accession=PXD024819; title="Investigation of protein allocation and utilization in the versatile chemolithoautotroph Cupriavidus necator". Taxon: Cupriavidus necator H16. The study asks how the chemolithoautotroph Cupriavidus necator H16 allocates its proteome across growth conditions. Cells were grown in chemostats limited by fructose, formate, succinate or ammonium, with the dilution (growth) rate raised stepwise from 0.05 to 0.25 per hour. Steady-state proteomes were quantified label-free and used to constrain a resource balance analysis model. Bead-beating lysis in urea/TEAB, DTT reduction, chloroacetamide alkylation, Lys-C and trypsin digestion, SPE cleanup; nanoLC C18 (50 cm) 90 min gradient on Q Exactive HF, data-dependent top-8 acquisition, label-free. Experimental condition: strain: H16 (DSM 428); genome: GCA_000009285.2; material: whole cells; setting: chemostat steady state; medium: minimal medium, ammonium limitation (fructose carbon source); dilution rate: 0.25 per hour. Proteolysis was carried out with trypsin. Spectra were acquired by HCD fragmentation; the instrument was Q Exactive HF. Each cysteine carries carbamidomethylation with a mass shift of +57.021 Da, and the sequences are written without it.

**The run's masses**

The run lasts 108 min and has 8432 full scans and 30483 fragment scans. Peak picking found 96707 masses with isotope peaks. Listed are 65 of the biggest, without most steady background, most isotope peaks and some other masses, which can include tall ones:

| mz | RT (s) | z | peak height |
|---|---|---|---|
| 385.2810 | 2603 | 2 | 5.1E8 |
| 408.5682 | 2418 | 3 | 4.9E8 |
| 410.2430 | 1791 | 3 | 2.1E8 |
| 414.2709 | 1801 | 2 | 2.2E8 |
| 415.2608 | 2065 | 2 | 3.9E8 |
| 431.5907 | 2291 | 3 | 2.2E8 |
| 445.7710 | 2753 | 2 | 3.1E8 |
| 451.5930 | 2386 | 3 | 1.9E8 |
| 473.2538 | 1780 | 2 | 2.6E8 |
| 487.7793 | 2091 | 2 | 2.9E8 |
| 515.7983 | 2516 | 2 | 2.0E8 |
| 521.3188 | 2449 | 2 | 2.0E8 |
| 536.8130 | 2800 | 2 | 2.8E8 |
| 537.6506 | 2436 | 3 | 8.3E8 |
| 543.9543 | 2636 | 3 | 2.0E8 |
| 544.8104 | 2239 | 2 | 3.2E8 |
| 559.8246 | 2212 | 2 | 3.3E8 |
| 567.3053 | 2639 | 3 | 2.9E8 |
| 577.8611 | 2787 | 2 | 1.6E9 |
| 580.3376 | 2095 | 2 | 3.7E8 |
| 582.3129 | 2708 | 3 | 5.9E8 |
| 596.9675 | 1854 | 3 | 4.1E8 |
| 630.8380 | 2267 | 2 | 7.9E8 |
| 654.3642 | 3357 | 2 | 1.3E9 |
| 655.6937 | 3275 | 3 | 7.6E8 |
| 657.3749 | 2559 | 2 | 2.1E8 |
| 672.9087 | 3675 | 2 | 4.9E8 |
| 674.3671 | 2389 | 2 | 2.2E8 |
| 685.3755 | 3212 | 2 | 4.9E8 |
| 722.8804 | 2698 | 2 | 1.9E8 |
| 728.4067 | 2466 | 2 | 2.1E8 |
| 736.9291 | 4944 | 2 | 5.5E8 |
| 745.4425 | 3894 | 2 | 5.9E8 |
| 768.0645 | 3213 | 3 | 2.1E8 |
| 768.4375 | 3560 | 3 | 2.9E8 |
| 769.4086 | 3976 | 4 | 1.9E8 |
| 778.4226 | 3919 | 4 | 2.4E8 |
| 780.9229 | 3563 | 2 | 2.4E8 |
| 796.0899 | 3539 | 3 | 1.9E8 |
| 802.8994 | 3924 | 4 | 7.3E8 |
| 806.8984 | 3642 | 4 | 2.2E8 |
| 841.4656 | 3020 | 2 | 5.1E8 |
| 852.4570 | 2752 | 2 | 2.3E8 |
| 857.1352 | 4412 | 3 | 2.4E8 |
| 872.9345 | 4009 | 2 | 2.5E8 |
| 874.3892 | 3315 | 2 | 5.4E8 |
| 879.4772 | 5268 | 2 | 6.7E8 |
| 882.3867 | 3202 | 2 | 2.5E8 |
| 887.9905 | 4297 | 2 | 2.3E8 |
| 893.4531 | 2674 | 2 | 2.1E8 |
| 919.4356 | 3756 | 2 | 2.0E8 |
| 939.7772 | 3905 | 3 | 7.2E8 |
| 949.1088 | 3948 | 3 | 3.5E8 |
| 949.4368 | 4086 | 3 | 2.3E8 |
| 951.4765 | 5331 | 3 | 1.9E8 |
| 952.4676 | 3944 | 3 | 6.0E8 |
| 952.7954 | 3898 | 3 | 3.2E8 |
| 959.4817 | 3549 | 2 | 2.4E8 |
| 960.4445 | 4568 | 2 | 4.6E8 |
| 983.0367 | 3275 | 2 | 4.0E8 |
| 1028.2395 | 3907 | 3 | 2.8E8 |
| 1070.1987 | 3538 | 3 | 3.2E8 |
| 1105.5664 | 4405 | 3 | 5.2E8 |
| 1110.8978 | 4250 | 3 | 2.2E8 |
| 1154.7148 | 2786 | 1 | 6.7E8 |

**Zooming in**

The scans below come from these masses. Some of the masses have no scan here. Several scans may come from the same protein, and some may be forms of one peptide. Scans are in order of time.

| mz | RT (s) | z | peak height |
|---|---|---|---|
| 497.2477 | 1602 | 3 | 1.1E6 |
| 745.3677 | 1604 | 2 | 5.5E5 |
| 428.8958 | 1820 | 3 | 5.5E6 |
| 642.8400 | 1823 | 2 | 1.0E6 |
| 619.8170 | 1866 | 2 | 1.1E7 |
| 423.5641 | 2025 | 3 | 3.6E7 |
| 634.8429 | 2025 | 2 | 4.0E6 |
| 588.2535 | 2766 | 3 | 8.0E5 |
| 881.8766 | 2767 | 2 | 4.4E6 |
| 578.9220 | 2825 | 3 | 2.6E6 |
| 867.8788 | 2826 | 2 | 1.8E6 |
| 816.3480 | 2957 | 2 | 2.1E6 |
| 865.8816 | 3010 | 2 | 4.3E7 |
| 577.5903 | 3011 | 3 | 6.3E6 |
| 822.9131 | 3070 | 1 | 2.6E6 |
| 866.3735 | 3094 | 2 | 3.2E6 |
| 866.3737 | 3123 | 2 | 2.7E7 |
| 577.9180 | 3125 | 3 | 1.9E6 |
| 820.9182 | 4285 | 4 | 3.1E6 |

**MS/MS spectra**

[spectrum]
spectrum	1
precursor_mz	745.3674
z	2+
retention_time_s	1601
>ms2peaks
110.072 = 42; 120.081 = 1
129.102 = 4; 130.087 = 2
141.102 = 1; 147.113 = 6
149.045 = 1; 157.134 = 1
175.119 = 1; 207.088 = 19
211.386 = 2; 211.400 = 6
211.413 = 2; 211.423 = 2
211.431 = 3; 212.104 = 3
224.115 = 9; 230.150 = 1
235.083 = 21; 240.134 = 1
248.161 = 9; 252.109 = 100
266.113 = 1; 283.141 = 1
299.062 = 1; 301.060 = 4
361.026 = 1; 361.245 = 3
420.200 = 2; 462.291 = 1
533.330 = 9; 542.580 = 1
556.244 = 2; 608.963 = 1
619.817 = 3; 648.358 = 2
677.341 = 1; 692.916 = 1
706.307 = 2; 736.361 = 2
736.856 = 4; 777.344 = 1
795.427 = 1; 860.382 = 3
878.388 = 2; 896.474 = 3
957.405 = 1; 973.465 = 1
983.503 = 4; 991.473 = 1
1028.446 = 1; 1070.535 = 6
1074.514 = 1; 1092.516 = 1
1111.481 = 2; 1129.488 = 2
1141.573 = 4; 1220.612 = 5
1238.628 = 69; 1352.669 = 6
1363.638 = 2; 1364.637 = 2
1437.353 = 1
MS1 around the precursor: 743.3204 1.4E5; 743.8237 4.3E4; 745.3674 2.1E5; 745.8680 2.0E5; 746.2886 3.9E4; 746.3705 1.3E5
Matched peaks:
H immonium	110.07
F immonium	120.08
y1-H2O	129.10
y1-NH3	130.09
y1	147.11
int(NP)	212.10
a2	224.12
y2-H2O	230.15
b2-NH3	235.08
y2	248.16
b2	252.11
int(NPA)	283.14
y3	361.25
b4	420.20
y4	462.29
y5	533.33
b11-H2O^2+	556.24
y12^2+	619.82
y6	648.36
p-H2O^2+	736.36
p-NH3^2+	736.86
y7	795.43
y8	896.47
b9	957.41
y9	983.50
b10	1028.45
y10	1070.54
b11-H2O	1111.48
b11	1129.49
y11	1141.57
y12-H2O	1220.61
y12	1238.63
y13	1352.67
Rank 1: HNPASSTFDATLTK
Probability correct: 0.99
Alternative assignments: none

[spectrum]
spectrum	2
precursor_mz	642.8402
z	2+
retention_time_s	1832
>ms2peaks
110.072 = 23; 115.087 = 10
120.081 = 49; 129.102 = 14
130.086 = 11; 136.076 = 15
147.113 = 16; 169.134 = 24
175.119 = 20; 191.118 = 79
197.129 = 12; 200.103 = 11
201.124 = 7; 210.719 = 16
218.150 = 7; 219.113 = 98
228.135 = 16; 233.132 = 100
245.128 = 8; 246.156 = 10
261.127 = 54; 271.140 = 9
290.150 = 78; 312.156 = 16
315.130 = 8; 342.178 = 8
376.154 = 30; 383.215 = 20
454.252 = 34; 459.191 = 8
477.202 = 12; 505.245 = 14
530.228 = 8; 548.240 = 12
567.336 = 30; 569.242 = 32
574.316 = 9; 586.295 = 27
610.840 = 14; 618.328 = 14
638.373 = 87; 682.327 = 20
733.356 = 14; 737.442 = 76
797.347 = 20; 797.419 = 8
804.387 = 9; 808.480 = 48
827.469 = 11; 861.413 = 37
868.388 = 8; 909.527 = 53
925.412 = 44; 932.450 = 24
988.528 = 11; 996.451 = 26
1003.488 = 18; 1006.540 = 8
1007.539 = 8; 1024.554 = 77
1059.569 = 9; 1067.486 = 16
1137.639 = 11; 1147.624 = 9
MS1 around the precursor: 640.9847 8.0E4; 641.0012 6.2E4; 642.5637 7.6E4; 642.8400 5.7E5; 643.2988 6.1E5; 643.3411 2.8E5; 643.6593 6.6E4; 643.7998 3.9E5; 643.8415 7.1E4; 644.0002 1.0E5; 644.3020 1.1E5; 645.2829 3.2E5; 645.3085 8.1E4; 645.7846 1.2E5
Matched peaks:
H immonium	110.07
y1	175.12
b2-CH4SO	197.13
a2	233.13
y2	246.16
b2	261.13
b3-CH4SO	312.16
b3	376.15
y3	383.22
y4	454.25
b4-H2O	459.19
b4	477.20
b5-H2O	530.23
b5	548.24
y5	567.34
p-CH4SO^2+	610.84
y6	638.37
y7	737.44
y8	808.48
y9	909.53
y10-H2O	1006.54
y10-H2O isotope	1007.54
y10	1024.55
y11	1137.64
Rank 1: M[+15.9949]LDTAVALAHAR
Probability correct: 0.99
Alternative assignments: none
Likely also present: AFAAGADIGM[+15.9949]M[+15.9949]AK, charge 2, m/z 643.30; its peaks: y1 147.11, y2 218.15, b2 219.11, b3 290.15, y5 569.24, y6 682.33, y8 868.39, y9 925.41, y10 996.45, y11 1067.49

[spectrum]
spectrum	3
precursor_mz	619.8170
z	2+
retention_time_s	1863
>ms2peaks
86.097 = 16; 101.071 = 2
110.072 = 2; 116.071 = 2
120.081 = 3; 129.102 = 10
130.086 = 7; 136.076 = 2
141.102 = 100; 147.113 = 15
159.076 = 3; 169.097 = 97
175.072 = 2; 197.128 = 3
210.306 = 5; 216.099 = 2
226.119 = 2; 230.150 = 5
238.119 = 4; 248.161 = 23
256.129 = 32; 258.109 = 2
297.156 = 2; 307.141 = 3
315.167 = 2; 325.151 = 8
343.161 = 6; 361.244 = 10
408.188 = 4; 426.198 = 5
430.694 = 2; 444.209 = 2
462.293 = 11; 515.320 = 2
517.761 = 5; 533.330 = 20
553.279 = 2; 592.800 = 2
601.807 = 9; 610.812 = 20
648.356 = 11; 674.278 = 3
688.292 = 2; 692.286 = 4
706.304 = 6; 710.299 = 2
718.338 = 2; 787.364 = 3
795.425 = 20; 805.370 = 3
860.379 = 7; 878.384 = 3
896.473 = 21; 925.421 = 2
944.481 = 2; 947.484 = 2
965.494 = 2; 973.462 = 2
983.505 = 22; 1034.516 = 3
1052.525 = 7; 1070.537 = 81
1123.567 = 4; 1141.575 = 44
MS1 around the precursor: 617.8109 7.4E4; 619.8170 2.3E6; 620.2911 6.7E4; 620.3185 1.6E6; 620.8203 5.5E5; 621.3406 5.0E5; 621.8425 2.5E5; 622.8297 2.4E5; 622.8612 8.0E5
Relative to scan 1, the neutral mass is about 251.10 Da lighter. Shared peaks include that scan's y4, y5, y6, y7, y8, y9, y10 and y11. Shifted by that mass: that scan's b4 to 169.10 (b2 here), b9 to 706.30 (b7 here), b11 to 878.38 (b9 here).
Matched peaks:
L/I immonium	86.10
F immonium	120.08
y1-H2O	129.10
y1-NH3	130.09
a2	141.10
y1	147.11
int(AS)	159.08
b2	169.10
int(SS)	175.07
y2-H2O	230.15
b3-H2O	238.12
y2	248.16
b3	256.13
a4	315.17
b4-H2O	325.15
b4	343.16
y3	361.24
b5-H2O	426.20
b5	444.21
y4	462.29
y5-H2O	515.32
y5	533.33
p-H2O^2+	610.81
y6	648.36
b7-H2O	688.29
b7	706.30
y7	795.43
b9-H2O	860.38
b9	878.38
y8	896.47
y9-H2O	965.49
b10-H2O	973.46
y9	983.51
y10-H2O	1052.53
y10	1070.54
y11-H2O	1123.57
y11	1141.58
Rank 1: PASSTFDATLTK
Probability correct: 0.99
Alternative assignments: none

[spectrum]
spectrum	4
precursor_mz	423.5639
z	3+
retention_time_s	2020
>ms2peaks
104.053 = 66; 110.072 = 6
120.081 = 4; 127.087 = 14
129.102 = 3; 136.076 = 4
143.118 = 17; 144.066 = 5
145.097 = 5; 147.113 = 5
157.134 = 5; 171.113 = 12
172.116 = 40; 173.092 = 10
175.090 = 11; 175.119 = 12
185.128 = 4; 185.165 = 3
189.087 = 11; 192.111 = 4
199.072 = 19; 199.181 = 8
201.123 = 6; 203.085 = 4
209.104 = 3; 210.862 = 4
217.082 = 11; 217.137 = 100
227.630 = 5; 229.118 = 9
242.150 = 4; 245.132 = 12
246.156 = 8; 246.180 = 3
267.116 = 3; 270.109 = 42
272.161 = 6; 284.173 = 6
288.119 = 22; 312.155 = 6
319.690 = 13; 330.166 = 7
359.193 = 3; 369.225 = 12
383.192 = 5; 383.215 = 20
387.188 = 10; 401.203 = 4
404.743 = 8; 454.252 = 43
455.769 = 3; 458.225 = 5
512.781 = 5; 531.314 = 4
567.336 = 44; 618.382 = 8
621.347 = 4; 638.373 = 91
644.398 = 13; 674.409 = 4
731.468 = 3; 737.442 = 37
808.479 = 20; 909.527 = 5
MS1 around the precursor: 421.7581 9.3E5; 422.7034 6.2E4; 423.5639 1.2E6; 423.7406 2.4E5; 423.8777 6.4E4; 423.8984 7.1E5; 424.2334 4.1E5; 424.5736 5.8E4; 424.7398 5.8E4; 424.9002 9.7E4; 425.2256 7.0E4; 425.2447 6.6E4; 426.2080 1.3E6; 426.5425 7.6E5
Against scan 2, this peptide measures about 16.00 Da lighter. Recurring here: that scan's y2, y3, y4, y5, y6, y7, y8 and y9. Moved by the same mass: scan 2's b2 to 245.13.
Matched peaks:
M immonium	104.05
H immonium	110.07
int(AV-CO)	143.12
int(TA-CO)	145.10
int(AL-CO)	157.13
int(AV)	171.11
int(TA)	173.09
y1	175.12
int(AL)	185.13
int(DT-CO)	189.09
y3^2+	192.11
int(DT-H2O)	199.07
int(LD-CO)	201.12
int(AH)	209.10
int(DT)	217.08
a2	217.14
y4^2+	227.63
int(LD)	229.12
int(AVA)	242.15
b2	245.13
y2	246.16
int(DTA-H2O)	270.11
int(TAV)	272.16
y5^2+	284.17
int(DTA)	288.12
int(LDT-H2O)	312.16
y6^2+	319.69
int(LDT)	330.17
y7^2+	369.23
y3	383.22
int(DTAV)	387.19
int(LDTA)	401.20
y8^2+	404.74
y4	454.25
y10^2+	512.78
y5	567.34
y6-NH3	621.35
y6	638.37
y7	737.44
y8	808.48
y9	909.53
Rank 1: MLDTAVALAHAR
Probability correct: 0.99
Alternative assignments: none

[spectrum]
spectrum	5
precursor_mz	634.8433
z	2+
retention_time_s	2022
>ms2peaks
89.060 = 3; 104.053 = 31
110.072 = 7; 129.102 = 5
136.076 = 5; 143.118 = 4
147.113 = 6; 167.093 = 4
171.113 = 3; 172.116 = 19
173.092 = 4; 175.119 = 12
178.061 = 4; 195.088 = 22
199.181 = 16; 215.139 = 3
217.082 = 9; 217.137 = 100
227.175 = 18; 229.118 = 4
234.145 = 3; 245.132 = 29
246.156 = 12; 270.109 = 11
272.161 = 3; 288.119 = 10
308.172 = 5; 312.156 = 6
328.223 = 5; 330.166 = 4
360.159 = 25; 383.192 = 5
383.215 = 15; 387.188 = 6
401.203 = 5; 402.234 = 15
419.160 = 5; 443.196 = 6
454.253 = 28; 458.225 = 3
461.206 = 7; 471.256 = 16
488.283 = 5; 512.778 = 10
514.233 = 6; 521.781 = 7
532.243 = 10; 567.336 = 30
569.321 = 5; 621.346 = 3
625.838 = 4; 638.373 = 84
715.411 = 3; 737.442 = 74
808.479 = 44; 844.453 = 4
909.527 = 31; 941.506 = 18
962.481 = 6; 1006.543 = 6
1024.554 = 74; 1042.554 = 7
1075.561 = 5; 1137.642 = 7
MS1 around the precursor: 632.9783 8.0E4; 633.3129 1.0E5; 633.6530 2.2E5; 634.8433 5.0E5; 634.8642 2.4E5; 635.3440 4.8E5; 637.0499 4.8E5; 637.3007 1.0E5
Same neutral mass as scan 4, in a different charge state and at about the same time. The peaks in common include scan 4's y3, y4, y5, y6, y7, y8, y9 and y10^2+.
Matched peaks:
M immonium	104.05
H immonium	110.07
int(AV-CO)	143.12
int(AV)	171.11
int(TA)	173.09
y1	175.12
int(DT)	217.08
a2	217.14
int(LD)	229.12
b2	245.13
y2	246.16
int(DTA-H2O)	270.11
int(TAV)	272.16
int(DTA)	288.12
int(LDT-H2O)	312.16
int(LDT)	330.17
b3	360.16
y3	383.22
int(DTAV)	387.19
int(LDTA)	401.20
b4-H2O	443.20
y4	454.25
b4	461.21
y10^2+	512.78
b5-H2O	514.23
b5	532.24
y5	567.34
y11^2+	569.32
y6-NH3	621.35
p-H2O^2+	625.84
y6	638.37
y7	737.44
y8	808.48
y9	909.53
y10-H2O	1006.54
y10	1024.55
y11	1137.64
Rank 1: MLDTAVALAHAR
Probability correct: 0.99
Alternative assignments: none

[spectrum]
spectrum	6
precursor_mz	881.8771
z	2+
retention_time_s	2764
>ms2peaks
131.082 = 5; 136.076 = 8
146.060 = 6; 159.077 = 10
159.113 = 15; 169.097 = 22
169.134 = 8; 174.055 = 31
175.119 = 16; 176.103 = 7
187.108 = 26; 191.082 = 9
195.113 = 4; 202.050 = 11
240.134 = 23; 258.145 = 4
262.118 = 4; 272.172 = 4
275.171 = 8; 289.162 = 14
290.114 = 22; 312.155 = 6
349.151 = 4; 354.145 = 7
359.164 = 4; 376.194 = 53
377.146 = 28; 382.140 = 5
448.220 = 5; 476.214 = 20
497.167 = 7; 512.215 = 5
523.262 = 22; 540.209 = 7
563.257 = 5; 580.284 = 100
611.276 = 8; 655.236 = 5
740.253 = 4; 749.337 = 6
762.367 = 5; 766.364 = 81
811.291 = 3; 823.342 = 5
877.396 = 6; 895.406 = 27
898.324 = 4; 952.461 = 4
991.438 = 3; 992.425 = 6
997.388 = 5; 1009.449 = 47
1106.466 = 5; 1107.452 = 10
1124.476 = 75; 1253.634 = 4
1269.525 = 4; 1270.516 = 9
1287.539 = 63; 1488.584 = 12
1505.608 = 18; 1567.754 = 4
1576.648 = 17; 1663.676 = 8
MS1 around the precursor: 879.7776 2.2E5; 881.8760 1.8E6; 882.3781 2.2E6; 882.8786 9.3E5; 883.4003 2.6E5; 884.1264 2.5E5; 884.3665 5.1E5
Matched peaks:
int(SA-CO)	131.08
Y immonium	136.08
int(SA)	159.08
a2	159.11
b2-H2O	169.10
y1	175.12
b2	187.11
b3-H2O	240.13
b3	258.15
int(AW[+31.9898]-CO)	262.12
y2	289.16
int(AW[+31.9898])	290.11
int(FSN)	349.15
int(W[+31.9898]Y-CO)	354.15
y3-NH3	359.16
y3	376.19
int(SAW[+31.9898])	377.15
int(W[+31.9898]Y)	382.14
a4	448.22
b4	476.21
int(W[+31.9898]YD)	497.17
y4	523.26
int(SAW[+31.9898]Y)	540.21
y5-NH3	563.26
y5	580.28
y6-NH3	749.34
y6	766.36
y13-H2O^2+	823.34
y7-H2O	877.40
y7	895.41
y8-H2O	991.44
y8-NH3	992.43
b8	997.39
y8	1009.45
y9-H2O	1106.47
y9-NH3	1107.45
y9	1124.48
y10-H2O	1269.53
y10-NH3	1270.52
y10	1287.54
y11-NH3	1488.58
y11	1505.61
y12	1576.65
y13	1663.68
Rank 1: VSAW[+31.9898]YDNEWGFSNR
Probability correct: 0.90
Alternative assignments: none

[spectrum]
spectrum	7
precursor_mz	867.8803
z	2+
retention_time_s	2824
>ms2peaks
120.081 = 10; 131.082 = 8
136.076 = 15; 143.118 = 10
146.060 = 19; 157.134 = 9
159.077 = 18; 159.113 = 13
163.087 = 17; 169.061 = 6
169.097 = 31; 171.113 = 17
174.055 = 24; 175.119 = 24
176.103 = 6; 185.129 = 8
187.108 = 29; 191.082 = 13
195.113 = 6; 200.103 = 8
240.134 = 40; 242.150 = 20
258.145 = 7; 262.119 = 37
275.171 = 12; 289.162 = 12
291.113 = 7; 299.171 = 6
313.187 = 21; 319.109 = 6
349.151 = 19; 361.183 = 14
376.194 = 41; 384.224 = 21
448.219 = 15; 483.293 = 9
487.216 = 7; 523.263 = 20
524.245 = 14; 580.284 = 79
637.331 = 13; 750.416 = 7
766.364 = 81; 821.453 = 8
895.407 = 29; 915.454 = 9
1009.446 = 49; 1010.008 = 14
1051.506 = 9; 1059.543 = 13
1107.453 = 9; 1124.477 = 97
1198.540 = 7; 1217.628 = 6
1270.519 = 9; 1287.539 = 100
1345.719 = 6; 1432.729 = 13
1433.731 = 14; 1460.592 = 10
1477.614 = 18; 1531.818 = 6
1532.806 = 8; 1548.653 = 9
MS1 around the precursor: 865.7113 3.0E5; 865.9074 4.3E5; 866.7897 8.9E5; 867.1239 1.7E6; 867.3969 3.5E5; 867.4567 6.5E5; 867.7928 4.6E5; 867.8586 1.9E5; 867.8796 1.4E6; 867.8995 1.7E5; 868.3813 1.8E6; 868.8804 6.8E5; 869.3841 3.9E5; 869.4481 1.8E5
Relative to scan 6, the neutral mass is about 27.99 Da lighter. The peaks in common include that scan's y3, y4, y5, y6, y7, y8, y9 and y10. Moved by the same mass: that scan's b4 to 448.22, y11 to 1477.61, y12 to 1548.65.
Matched peaks:
F immonium	120.08
int(SA-CO)	131.08
Y immonium	136.08
int(SA)	159.08
a2	159.11
b2-H2O	169.10
y1	175.12
b2	187.11
b3-H2O	240.13
b3	258.15
int(AW[+3.9949])	262.12
y2	289.16
int(SAW[+3.9949])	349.15
y3	376.19
b4	448.22
y4	523.26
y5	580.28
y6	766.36
y7	895.41
y8	1009.45
y9-NH3	1107.45
y9	1124.48
y10-NH3	1270.52
y10	1287.54
y11-NH3	1460.59
y11	1477.61
y12	1548.65
Rank 1: VSAW[+3.9949]YDNEWGFSNR
Probability correct: 0.90
Alternative assignments: none

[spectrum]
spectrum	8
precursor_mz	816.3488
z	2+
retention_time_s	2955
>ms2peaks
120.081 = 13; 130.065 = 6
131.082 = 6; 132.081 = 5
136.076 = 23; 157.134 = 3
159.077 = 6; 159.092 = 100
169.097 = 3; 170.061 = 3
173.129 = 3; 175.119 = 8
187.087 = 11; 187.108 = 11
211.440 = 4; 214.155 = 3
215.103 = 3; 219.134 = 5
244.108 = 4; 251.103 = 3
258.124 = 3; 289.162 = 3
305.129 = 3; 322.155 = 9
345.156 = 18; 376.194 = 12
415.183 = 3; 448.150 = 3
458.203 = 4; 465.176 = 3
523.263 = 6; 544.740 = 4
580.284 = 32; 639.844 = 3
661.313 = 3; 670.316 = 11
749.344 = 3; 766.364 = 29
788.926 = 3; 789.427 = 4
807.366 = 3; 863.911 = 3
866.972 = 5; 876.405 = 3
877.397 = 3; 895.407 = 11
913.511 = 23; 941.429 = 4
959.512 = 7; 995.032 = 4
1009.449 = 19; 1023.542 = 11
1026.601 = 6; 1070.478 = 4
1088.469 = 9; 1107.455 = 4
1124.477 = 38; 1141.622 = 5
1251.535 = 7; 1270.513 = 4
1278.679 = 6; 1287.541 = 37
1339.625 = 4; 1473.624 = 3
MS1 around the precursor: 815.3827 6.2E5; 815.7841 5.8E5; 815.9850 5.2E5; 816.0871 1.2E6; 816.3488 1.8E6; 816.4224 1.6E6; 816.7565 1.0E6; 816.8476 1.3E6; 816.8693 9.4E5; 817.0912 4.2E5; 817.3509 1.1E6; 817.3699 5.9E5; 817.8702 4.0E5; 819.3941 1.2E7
Compared with scan 7, the neutral mass is about 103.06 Da lighter. Recurring here: scan 7's y3, y4, y5, y6, y7, y8, y9 and y10. Moved by the same mass: scan 7's b4 to 345.16 (b3 here).
Matched peaks:
F immonium	120.08
a2	131.08
Y immonium	136.08
b2	159.08
W immonium	159.09
y1	175.12
int(WG)	244.11
int(AW)	258.12
y2	289.16
b3	345.16
y3	376.19
int(WYD)	465.18
y4	523.26
y5	580.28
y6-NH3	749.34
y6	766.36
y7-H2O	877.40
y7	895.41
y8	1009.45
y9-NH3	1107.46
y9	1124.48
y10-NH3	1270.51
y10	1287.54
y11	1473.62
Rank 1: SAWYDNEWGFSNR
Probability correct: 0.99
Alternative assignments: none

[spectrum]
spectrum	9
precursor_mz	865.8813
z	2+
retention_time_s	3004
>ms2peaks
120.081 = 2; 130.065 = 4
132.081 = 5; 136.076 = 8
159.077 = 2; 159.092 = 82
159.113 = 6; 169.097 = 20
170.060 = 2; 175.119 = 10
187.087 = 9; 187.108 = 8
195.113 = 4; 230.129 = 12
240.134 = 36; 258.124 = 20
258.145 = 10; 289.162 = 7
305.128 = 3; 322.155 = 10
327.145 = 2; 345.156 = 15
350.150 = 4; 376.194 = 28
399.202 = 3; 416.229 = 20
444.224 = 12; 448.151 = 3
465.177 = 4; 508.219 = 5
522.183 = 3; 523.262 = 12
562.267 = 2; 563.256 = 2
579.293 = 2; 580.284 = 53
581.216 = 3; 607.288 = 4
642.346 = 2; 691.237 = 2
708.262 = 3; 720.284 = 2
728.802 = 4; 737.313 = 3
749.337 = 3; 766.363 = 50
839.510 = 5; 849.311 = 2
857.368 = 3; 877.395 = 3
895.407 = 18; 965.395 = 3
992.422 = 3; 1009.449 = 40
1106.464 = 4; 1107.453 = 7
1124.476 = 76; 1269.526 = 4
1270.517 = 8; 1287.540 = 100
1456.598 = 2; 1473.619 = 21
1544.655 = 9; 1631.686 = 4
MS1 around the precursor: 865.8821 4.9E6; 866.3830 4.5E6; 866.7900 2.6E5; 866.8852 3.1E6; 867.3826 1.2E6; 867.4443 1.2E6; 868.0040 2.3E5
Compared with scan 7, this peptide measures about 4.00 Da lighter. Recurring here: that scan's y3, y4, y5, y6, y7, y8, y9 and y10. Moved by the same mass: that scan's b4 to 444.22, y11 to 1473.62, y12 to 1544.66.
Matched peaks:
F immonium	120.08
Y immonium	136.08
int(SA)	159.08
W immonium	159.09
a2	159.11
b2-H2O	169.10
y1	175.12
b2	187.11
int(AW-CO)	230.13
b3-H2O	240.13
int(AW)	258.12
b3	258.15
y2	289.16
int(WY-CO)	322.16
int(SAW-H2O)	327.15
int(SAW)	345.16
int(WY)	350.15
y3	376.19
a4	416.23
b4	444.22
int(WYD)	465.18
int(SAWY)	508.22
int(YDNE)	522.18
y4	523.26
y5-NH3	563.26
a5	579.29
y5	580.28
b5	607.29
y11-NH3^2+	728.80
y11^2+	737.31
y6-NH3	749.34
y6	766.36
p-NH3^2+	857.37
y7-H2O	877.40
y7	895.41
b8	965.40
y8-NH3	992.42
y8	1009.45
y9-H2O	1106.46
y9-NH3	1107.45
y9	1124.48
y10-H2O	1269.53
y10-NH3	1270.52
y10	1287.54
y11-NH3	1456.60
y11	1473.62
y12	1544.66
y13	1631.69
Rank 1: VSAWYDNEWGFSNR
Probability correct: 0.99
Alternative assignments: none

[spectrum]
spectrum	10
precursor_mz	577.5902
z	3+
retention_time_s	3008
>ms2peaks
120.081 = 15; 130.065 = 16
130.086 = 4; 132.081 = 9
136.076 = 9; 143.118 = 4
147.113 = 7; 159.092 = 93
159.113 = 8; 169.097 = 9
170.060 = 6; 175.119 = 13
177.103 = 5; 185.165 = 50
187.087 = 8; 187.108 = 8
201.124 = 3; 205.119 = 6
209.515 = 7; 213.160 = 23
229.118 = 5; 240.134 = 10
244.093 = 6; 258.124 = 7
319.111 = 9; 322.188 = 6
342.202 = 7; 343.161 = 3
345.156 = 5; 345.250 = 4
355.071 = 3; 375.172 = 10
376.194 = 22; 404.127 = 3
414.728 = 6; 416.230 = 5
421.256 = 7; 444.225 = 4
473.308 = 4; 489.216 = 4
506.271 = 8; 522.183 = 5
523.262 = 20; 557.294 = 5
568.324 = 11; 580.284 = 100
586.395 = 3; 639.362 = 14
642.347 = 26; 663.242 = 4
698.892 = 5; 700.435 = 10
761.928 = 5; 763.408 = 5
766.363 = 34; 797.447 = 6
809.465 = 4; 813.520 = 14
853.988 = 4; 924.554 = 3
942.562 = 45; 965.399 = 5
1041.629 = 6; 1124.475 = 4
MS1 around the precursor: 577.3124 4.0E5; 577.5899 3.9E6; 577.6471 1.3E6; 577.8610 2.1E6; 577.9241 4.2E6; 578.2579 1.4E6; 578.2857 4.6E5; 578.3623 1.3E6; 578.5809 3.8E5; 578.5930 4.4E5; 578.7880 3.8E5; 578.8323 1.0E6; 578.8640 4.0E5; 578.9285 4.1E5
Same neutral mass as scan 9, at another charge and at about the same time. Shared peaks include that scan's b4, b8, y1, y3, y4, y5, y6 and y9.
Matched peaks:
F immonium	120.08
Y immonium	136.08
W immonium	159.09
a2	159.11
b2-H2O	169.10
y1	175.12
b2	187.11
b3-H2O	240.13
int(NE)	244.09
int(AW)	258.12
int(SAW)	345.16
y6-NH3^2+	375.17
y3	376.19
a4	416.23
b4	444.23
int(YDNE)	522.18
y4	523.26
y5	580.28
y6	766.36
b8	965.40
y9	1124.48
Rank 1: VSAWYDNEWGFSNR
Probability correct: 0.99
Alternative assignments: none
Likely also present: LVELNLQVVK, charge 2, m/z 577.86; its peaks: y1 147.11, b2 213.16, b3 342.20, y3 345.25, y4 473.31, y5 586.40, y6 700.44, y7 813.52, y8 942.56, y9 1041.63

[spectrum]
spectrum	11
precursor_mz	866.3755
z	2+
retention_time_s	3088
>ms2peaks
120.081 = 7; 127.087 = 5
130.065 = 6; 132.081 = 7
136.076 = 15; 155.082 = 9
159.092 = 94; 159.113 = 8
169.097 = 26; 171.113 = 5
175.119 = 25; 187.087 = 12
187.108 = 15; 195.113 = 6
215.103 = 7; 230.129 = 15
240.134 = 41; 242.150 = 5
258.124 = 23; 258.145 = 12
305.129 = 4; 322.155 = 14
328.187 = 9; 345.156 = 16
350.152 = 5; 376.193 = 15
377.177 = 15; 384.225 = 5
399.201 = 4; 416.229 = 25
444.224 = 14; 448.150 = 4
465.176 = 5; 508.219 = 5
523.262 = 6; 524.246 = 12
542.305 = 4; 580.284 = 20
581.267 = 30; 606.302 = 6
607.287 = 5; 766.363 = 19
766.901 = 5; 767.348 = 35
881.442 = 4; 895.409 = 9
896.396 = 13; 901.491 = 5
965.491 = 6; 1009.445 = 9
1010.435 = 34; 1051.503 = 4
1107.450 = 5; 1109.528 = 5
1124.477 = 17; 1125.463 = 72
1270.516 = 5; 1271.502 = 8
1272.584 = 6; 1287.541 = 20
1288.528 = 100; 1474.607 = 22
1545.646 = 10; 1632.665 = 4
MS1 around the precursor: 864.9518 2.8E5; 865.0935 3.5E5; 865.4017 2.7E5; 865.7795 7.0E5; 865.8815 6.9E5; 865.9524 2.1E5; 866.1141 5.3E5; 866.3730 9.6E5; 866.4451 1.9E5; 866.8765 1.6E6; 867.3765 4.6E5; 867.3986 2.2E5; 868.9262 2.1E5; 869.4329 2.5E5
Matched peaks:
F immonium	120.08
Y immonium	136.08
W immonium	159.09
a2	159.11
b2-H2O	169.10
y1	175.12
b2	187.11
int(AW-CO)	230.13
b3-H2O	240.13
int(AW)	258.12
b3	258.15
int(WY-CO)	322.16
int(SAW)	345.16
int(WY)	350.15
y3	376.19
a4	416.23
b4	444.22
int(WYD)	465.18
int(SAWY)	508.22
y4	523.26
y5	580.28
b5	607.29
y6	766.36
y7	895.41
y8	1010.44
y9-H2O	1107.45
y9	1125.46
y10-H2O	1270.52
y10-NH3	1271.50
y10	1288.53
y11	1474.61
y12	1545.65
y13	1632.67
Rank 1: VSAWYDN[+0.9840]EWGFSNR
Probability correct: 0.50
Alternative assignments: VSAWYDNEWGFSN[+0.9840]R (0.45)

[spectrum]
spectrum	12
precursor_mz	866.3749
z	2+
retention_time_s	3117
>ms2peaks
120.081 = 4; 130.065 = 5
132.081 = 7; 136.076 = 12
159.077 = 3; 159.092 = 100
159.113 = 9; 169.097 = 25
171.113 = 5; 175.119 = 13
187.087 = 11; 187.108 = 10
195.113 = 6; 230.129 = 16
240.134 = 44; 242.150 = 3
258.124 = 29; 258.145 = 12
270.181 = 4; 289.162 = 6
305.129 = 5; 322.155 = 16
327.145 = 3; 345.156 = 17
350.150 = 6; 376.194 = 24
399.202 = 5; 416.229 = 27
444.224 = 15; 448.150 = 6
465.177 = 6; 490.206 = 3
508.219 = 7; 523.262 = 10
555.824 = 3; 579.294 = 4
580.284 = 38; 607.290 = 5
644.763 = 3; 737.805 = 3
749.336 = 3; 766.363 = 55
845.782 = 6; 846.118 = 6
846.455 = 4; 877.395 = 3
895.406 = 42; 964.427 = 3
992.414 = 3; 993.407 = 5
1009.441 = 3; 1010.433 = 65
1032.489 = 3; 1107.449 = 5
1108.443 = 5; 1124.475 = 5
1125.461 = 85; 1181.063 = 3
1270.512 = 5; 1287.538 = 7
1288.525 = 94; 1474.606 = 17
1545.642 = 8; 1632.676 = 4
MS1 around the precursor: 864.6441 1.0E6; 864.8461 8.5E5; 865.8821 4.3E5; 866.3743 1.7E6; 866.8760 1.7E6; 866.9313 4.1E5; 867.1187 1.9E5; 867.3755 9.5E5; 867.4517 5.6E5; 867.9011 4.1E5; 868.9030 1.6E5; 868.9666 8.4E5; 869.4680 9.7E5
Relative to scan 10, this peptide measures about 0.99 Da heavier. The peaks in common include that scan's b2, b4, y1, y3, y4, y5 and y6. Shifted by that mass: that scan's y9 to 1125.46.
Matched peaks:
F immonium	120.08
Y immonium	136.08
int(SA)	159.08
W immonium	159.09
a2	159.11
b2-H2O	169.10
y1	175.12
b2	187.11
int(AW-CO)	230.13
b3-H2O	240.13
int(AW)	258.12
b3	258.15
y2	289.16
int(WY-CO)	322.16
int(SAW-H2O)	327.15
int(SAW)	345.16
int(WY)	350.15
y3	376.19
a4	416.23
b4	444.22
int(WYD)	465.18
int(SAWY)	508.22
y4	523.26
a5	579.29
y5	580.28
b5	607.29
y10^2+	644.76
y11^2+	737.81
y6-NH3	749.34
y6	766.36
y7-H2O	877.40
y7	895.41
y8-H2O	992.41
y8-NH3	993.41
y8	1010.43
y9-H2O	1107.45
y9-NH3	1108.44
y9	1125.46
y10-H2O	1270.51
y10	1288.53
y11	1474.61
y12	1545.64
y13	1632.68
Rank 1: VSAWYDN[+0.9840]EWGFSNR
Probability correct: 0.99
Alternative assignments: none

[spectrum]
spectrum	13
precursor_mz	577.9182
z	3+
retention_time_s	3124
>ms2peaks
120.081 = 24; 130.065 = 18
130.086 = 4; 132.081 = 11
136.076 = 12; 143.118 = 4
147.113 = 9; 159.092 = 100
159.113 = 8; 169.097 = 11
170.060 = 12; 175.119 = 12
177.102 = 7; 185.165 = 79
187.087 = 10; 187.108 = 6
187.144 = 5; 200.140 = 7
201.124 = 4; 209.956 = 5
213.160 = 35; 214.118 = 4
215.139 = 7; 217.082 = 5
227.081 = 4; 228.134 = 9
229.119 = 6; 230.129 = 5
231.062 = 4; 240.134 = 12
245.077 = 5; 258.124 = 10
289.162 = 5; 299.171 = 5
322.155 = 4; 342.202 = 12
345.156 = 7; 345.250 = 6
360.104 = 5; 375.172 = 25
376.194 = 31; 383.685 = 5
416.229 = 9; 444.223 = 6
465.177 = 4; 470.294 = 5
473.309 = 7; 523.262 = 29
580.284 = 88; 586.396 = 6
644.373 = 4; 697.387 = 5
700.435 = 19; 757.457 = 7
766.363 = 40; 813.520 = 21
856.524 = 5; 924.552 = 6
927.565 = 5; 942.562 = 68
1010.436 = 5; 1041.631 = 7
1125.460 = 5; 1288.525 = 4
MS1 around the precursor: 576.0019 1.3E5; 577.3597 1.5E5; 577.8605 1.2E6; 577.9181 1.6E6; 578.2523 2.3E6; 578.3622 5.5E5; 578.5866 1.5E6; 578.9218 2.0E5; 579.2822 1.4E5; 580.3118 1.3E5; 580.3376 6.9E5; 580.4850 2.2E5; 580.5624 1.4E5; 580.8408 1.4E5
The same neutral mass as scan 12, in a different charge state and at about the same time. The peaks in common include that scan's y2, y3, y4, y5, y6, y8, y9 and y10.
Matched peaks:
F immonium	120.08
Y immonium	136.08
W immonium	159.09
a2	159.11
b2-H2O	169.10
y1	175.12
b2	187.11
int(N[+0.9840]E-CO)	217.08
int(AW-CO)	230.13
int(DN[+0.9840])	231.06
b3-H2O	240.13
int(N[+0.9840]E)	245.08
int(AW)	258.12
y2	289.16
int(SAW)	345.16
int(DN[+0.9840]E)	360.10
y6-NH3^2+	375.17
y3	376.19
y6^2+	383.69
a4	416.23
b4	444.22
int(WYD)	465.18
y4	523.26
y5	580.28
y6	766.36
y8	1010.44
y9	1125.46
y10	1288.53
Rank 1: VSAWYDN[+0.9840]EWGFSNR
Probability correct: 0.98
Alternative assignments: none

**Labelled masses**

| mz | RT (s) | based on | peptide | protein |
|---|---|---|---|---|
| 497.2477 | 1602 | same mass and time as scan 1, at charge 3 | HNPASSTFDATLTK | cbbGC (or a close relative) |
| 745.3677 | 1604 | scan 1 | HNPASSTFDATLTK | cbbGC (or a close relative) |
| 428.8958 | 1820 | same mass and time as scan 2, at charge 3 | M[+15.9949]LDTAVALAHAR | cbbGC (or a close relative) |
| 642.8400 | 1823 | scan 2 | M[+15.9949]LDTAVALAHAR | cbbGC (or a close relative) |
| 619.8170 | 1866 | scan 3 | PASSTFDATLTK | cbbGC (or a close relative) |
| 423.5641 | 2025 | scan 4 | MLDTAVALAHAR | cbbGC (or a close relative) |
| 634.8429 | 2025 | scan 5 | MLDTAVALAHAR | cbbGC (or a close relative) |
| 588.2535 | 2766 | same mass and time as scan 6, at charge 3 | VSAW[+31.9898]YDNEWGFSNR | cbbGC (or a close relative) |
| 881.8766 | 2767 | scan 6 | VSAW[+31.9898]YDNEWGFSNR | cbbGC (or a close relative) |
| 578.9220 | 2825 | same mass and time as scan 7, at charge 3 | VSAW[+3.9949]YDNEWGFSNR | cbbGC (or a close relative) |
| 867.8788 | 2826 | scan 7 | VSAW[+3.9949]YDNEWGFSNR | cbbGC (or a close relative) |
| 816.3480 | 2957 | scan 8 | SAWYDNEWGFSNR | cbbGC (or a close relative) |
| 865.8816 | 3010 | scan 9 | VSAWYDNEWGFSNR | cbbGC (or a close relative) |
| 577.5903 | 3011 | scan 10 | VSAWYDNEWGFSNR | cbbGC (or a close relative) |
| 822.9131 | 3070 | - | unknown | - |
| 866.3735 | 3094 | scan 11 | VSAWYDN[+0.9840]EWGFSNR (site uncertain) | cbbGC (or a close relative) |
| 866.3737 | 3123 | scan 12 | VSAWYDN[+0.9840]EWGFSNR | cbbGC (or a close relative) |
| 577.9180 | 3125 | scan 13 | VSAWYDN[+0.9840]EWGFSNR | cbbGC (or a close relative) |
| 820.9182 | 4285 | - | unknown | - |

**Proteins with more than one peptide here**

- Scans 1, 2, 3, 4, 5, 6, 7, 8, 9, 10, 11, 12 and 13: 5 peptides of Glyceraldehyde-3-phosphate dehydrogenase, chromosomal (cbbGC, P50321). These scans cover residues 290-303 and 311-336 of its 336 residues. Each could also come from a close relative.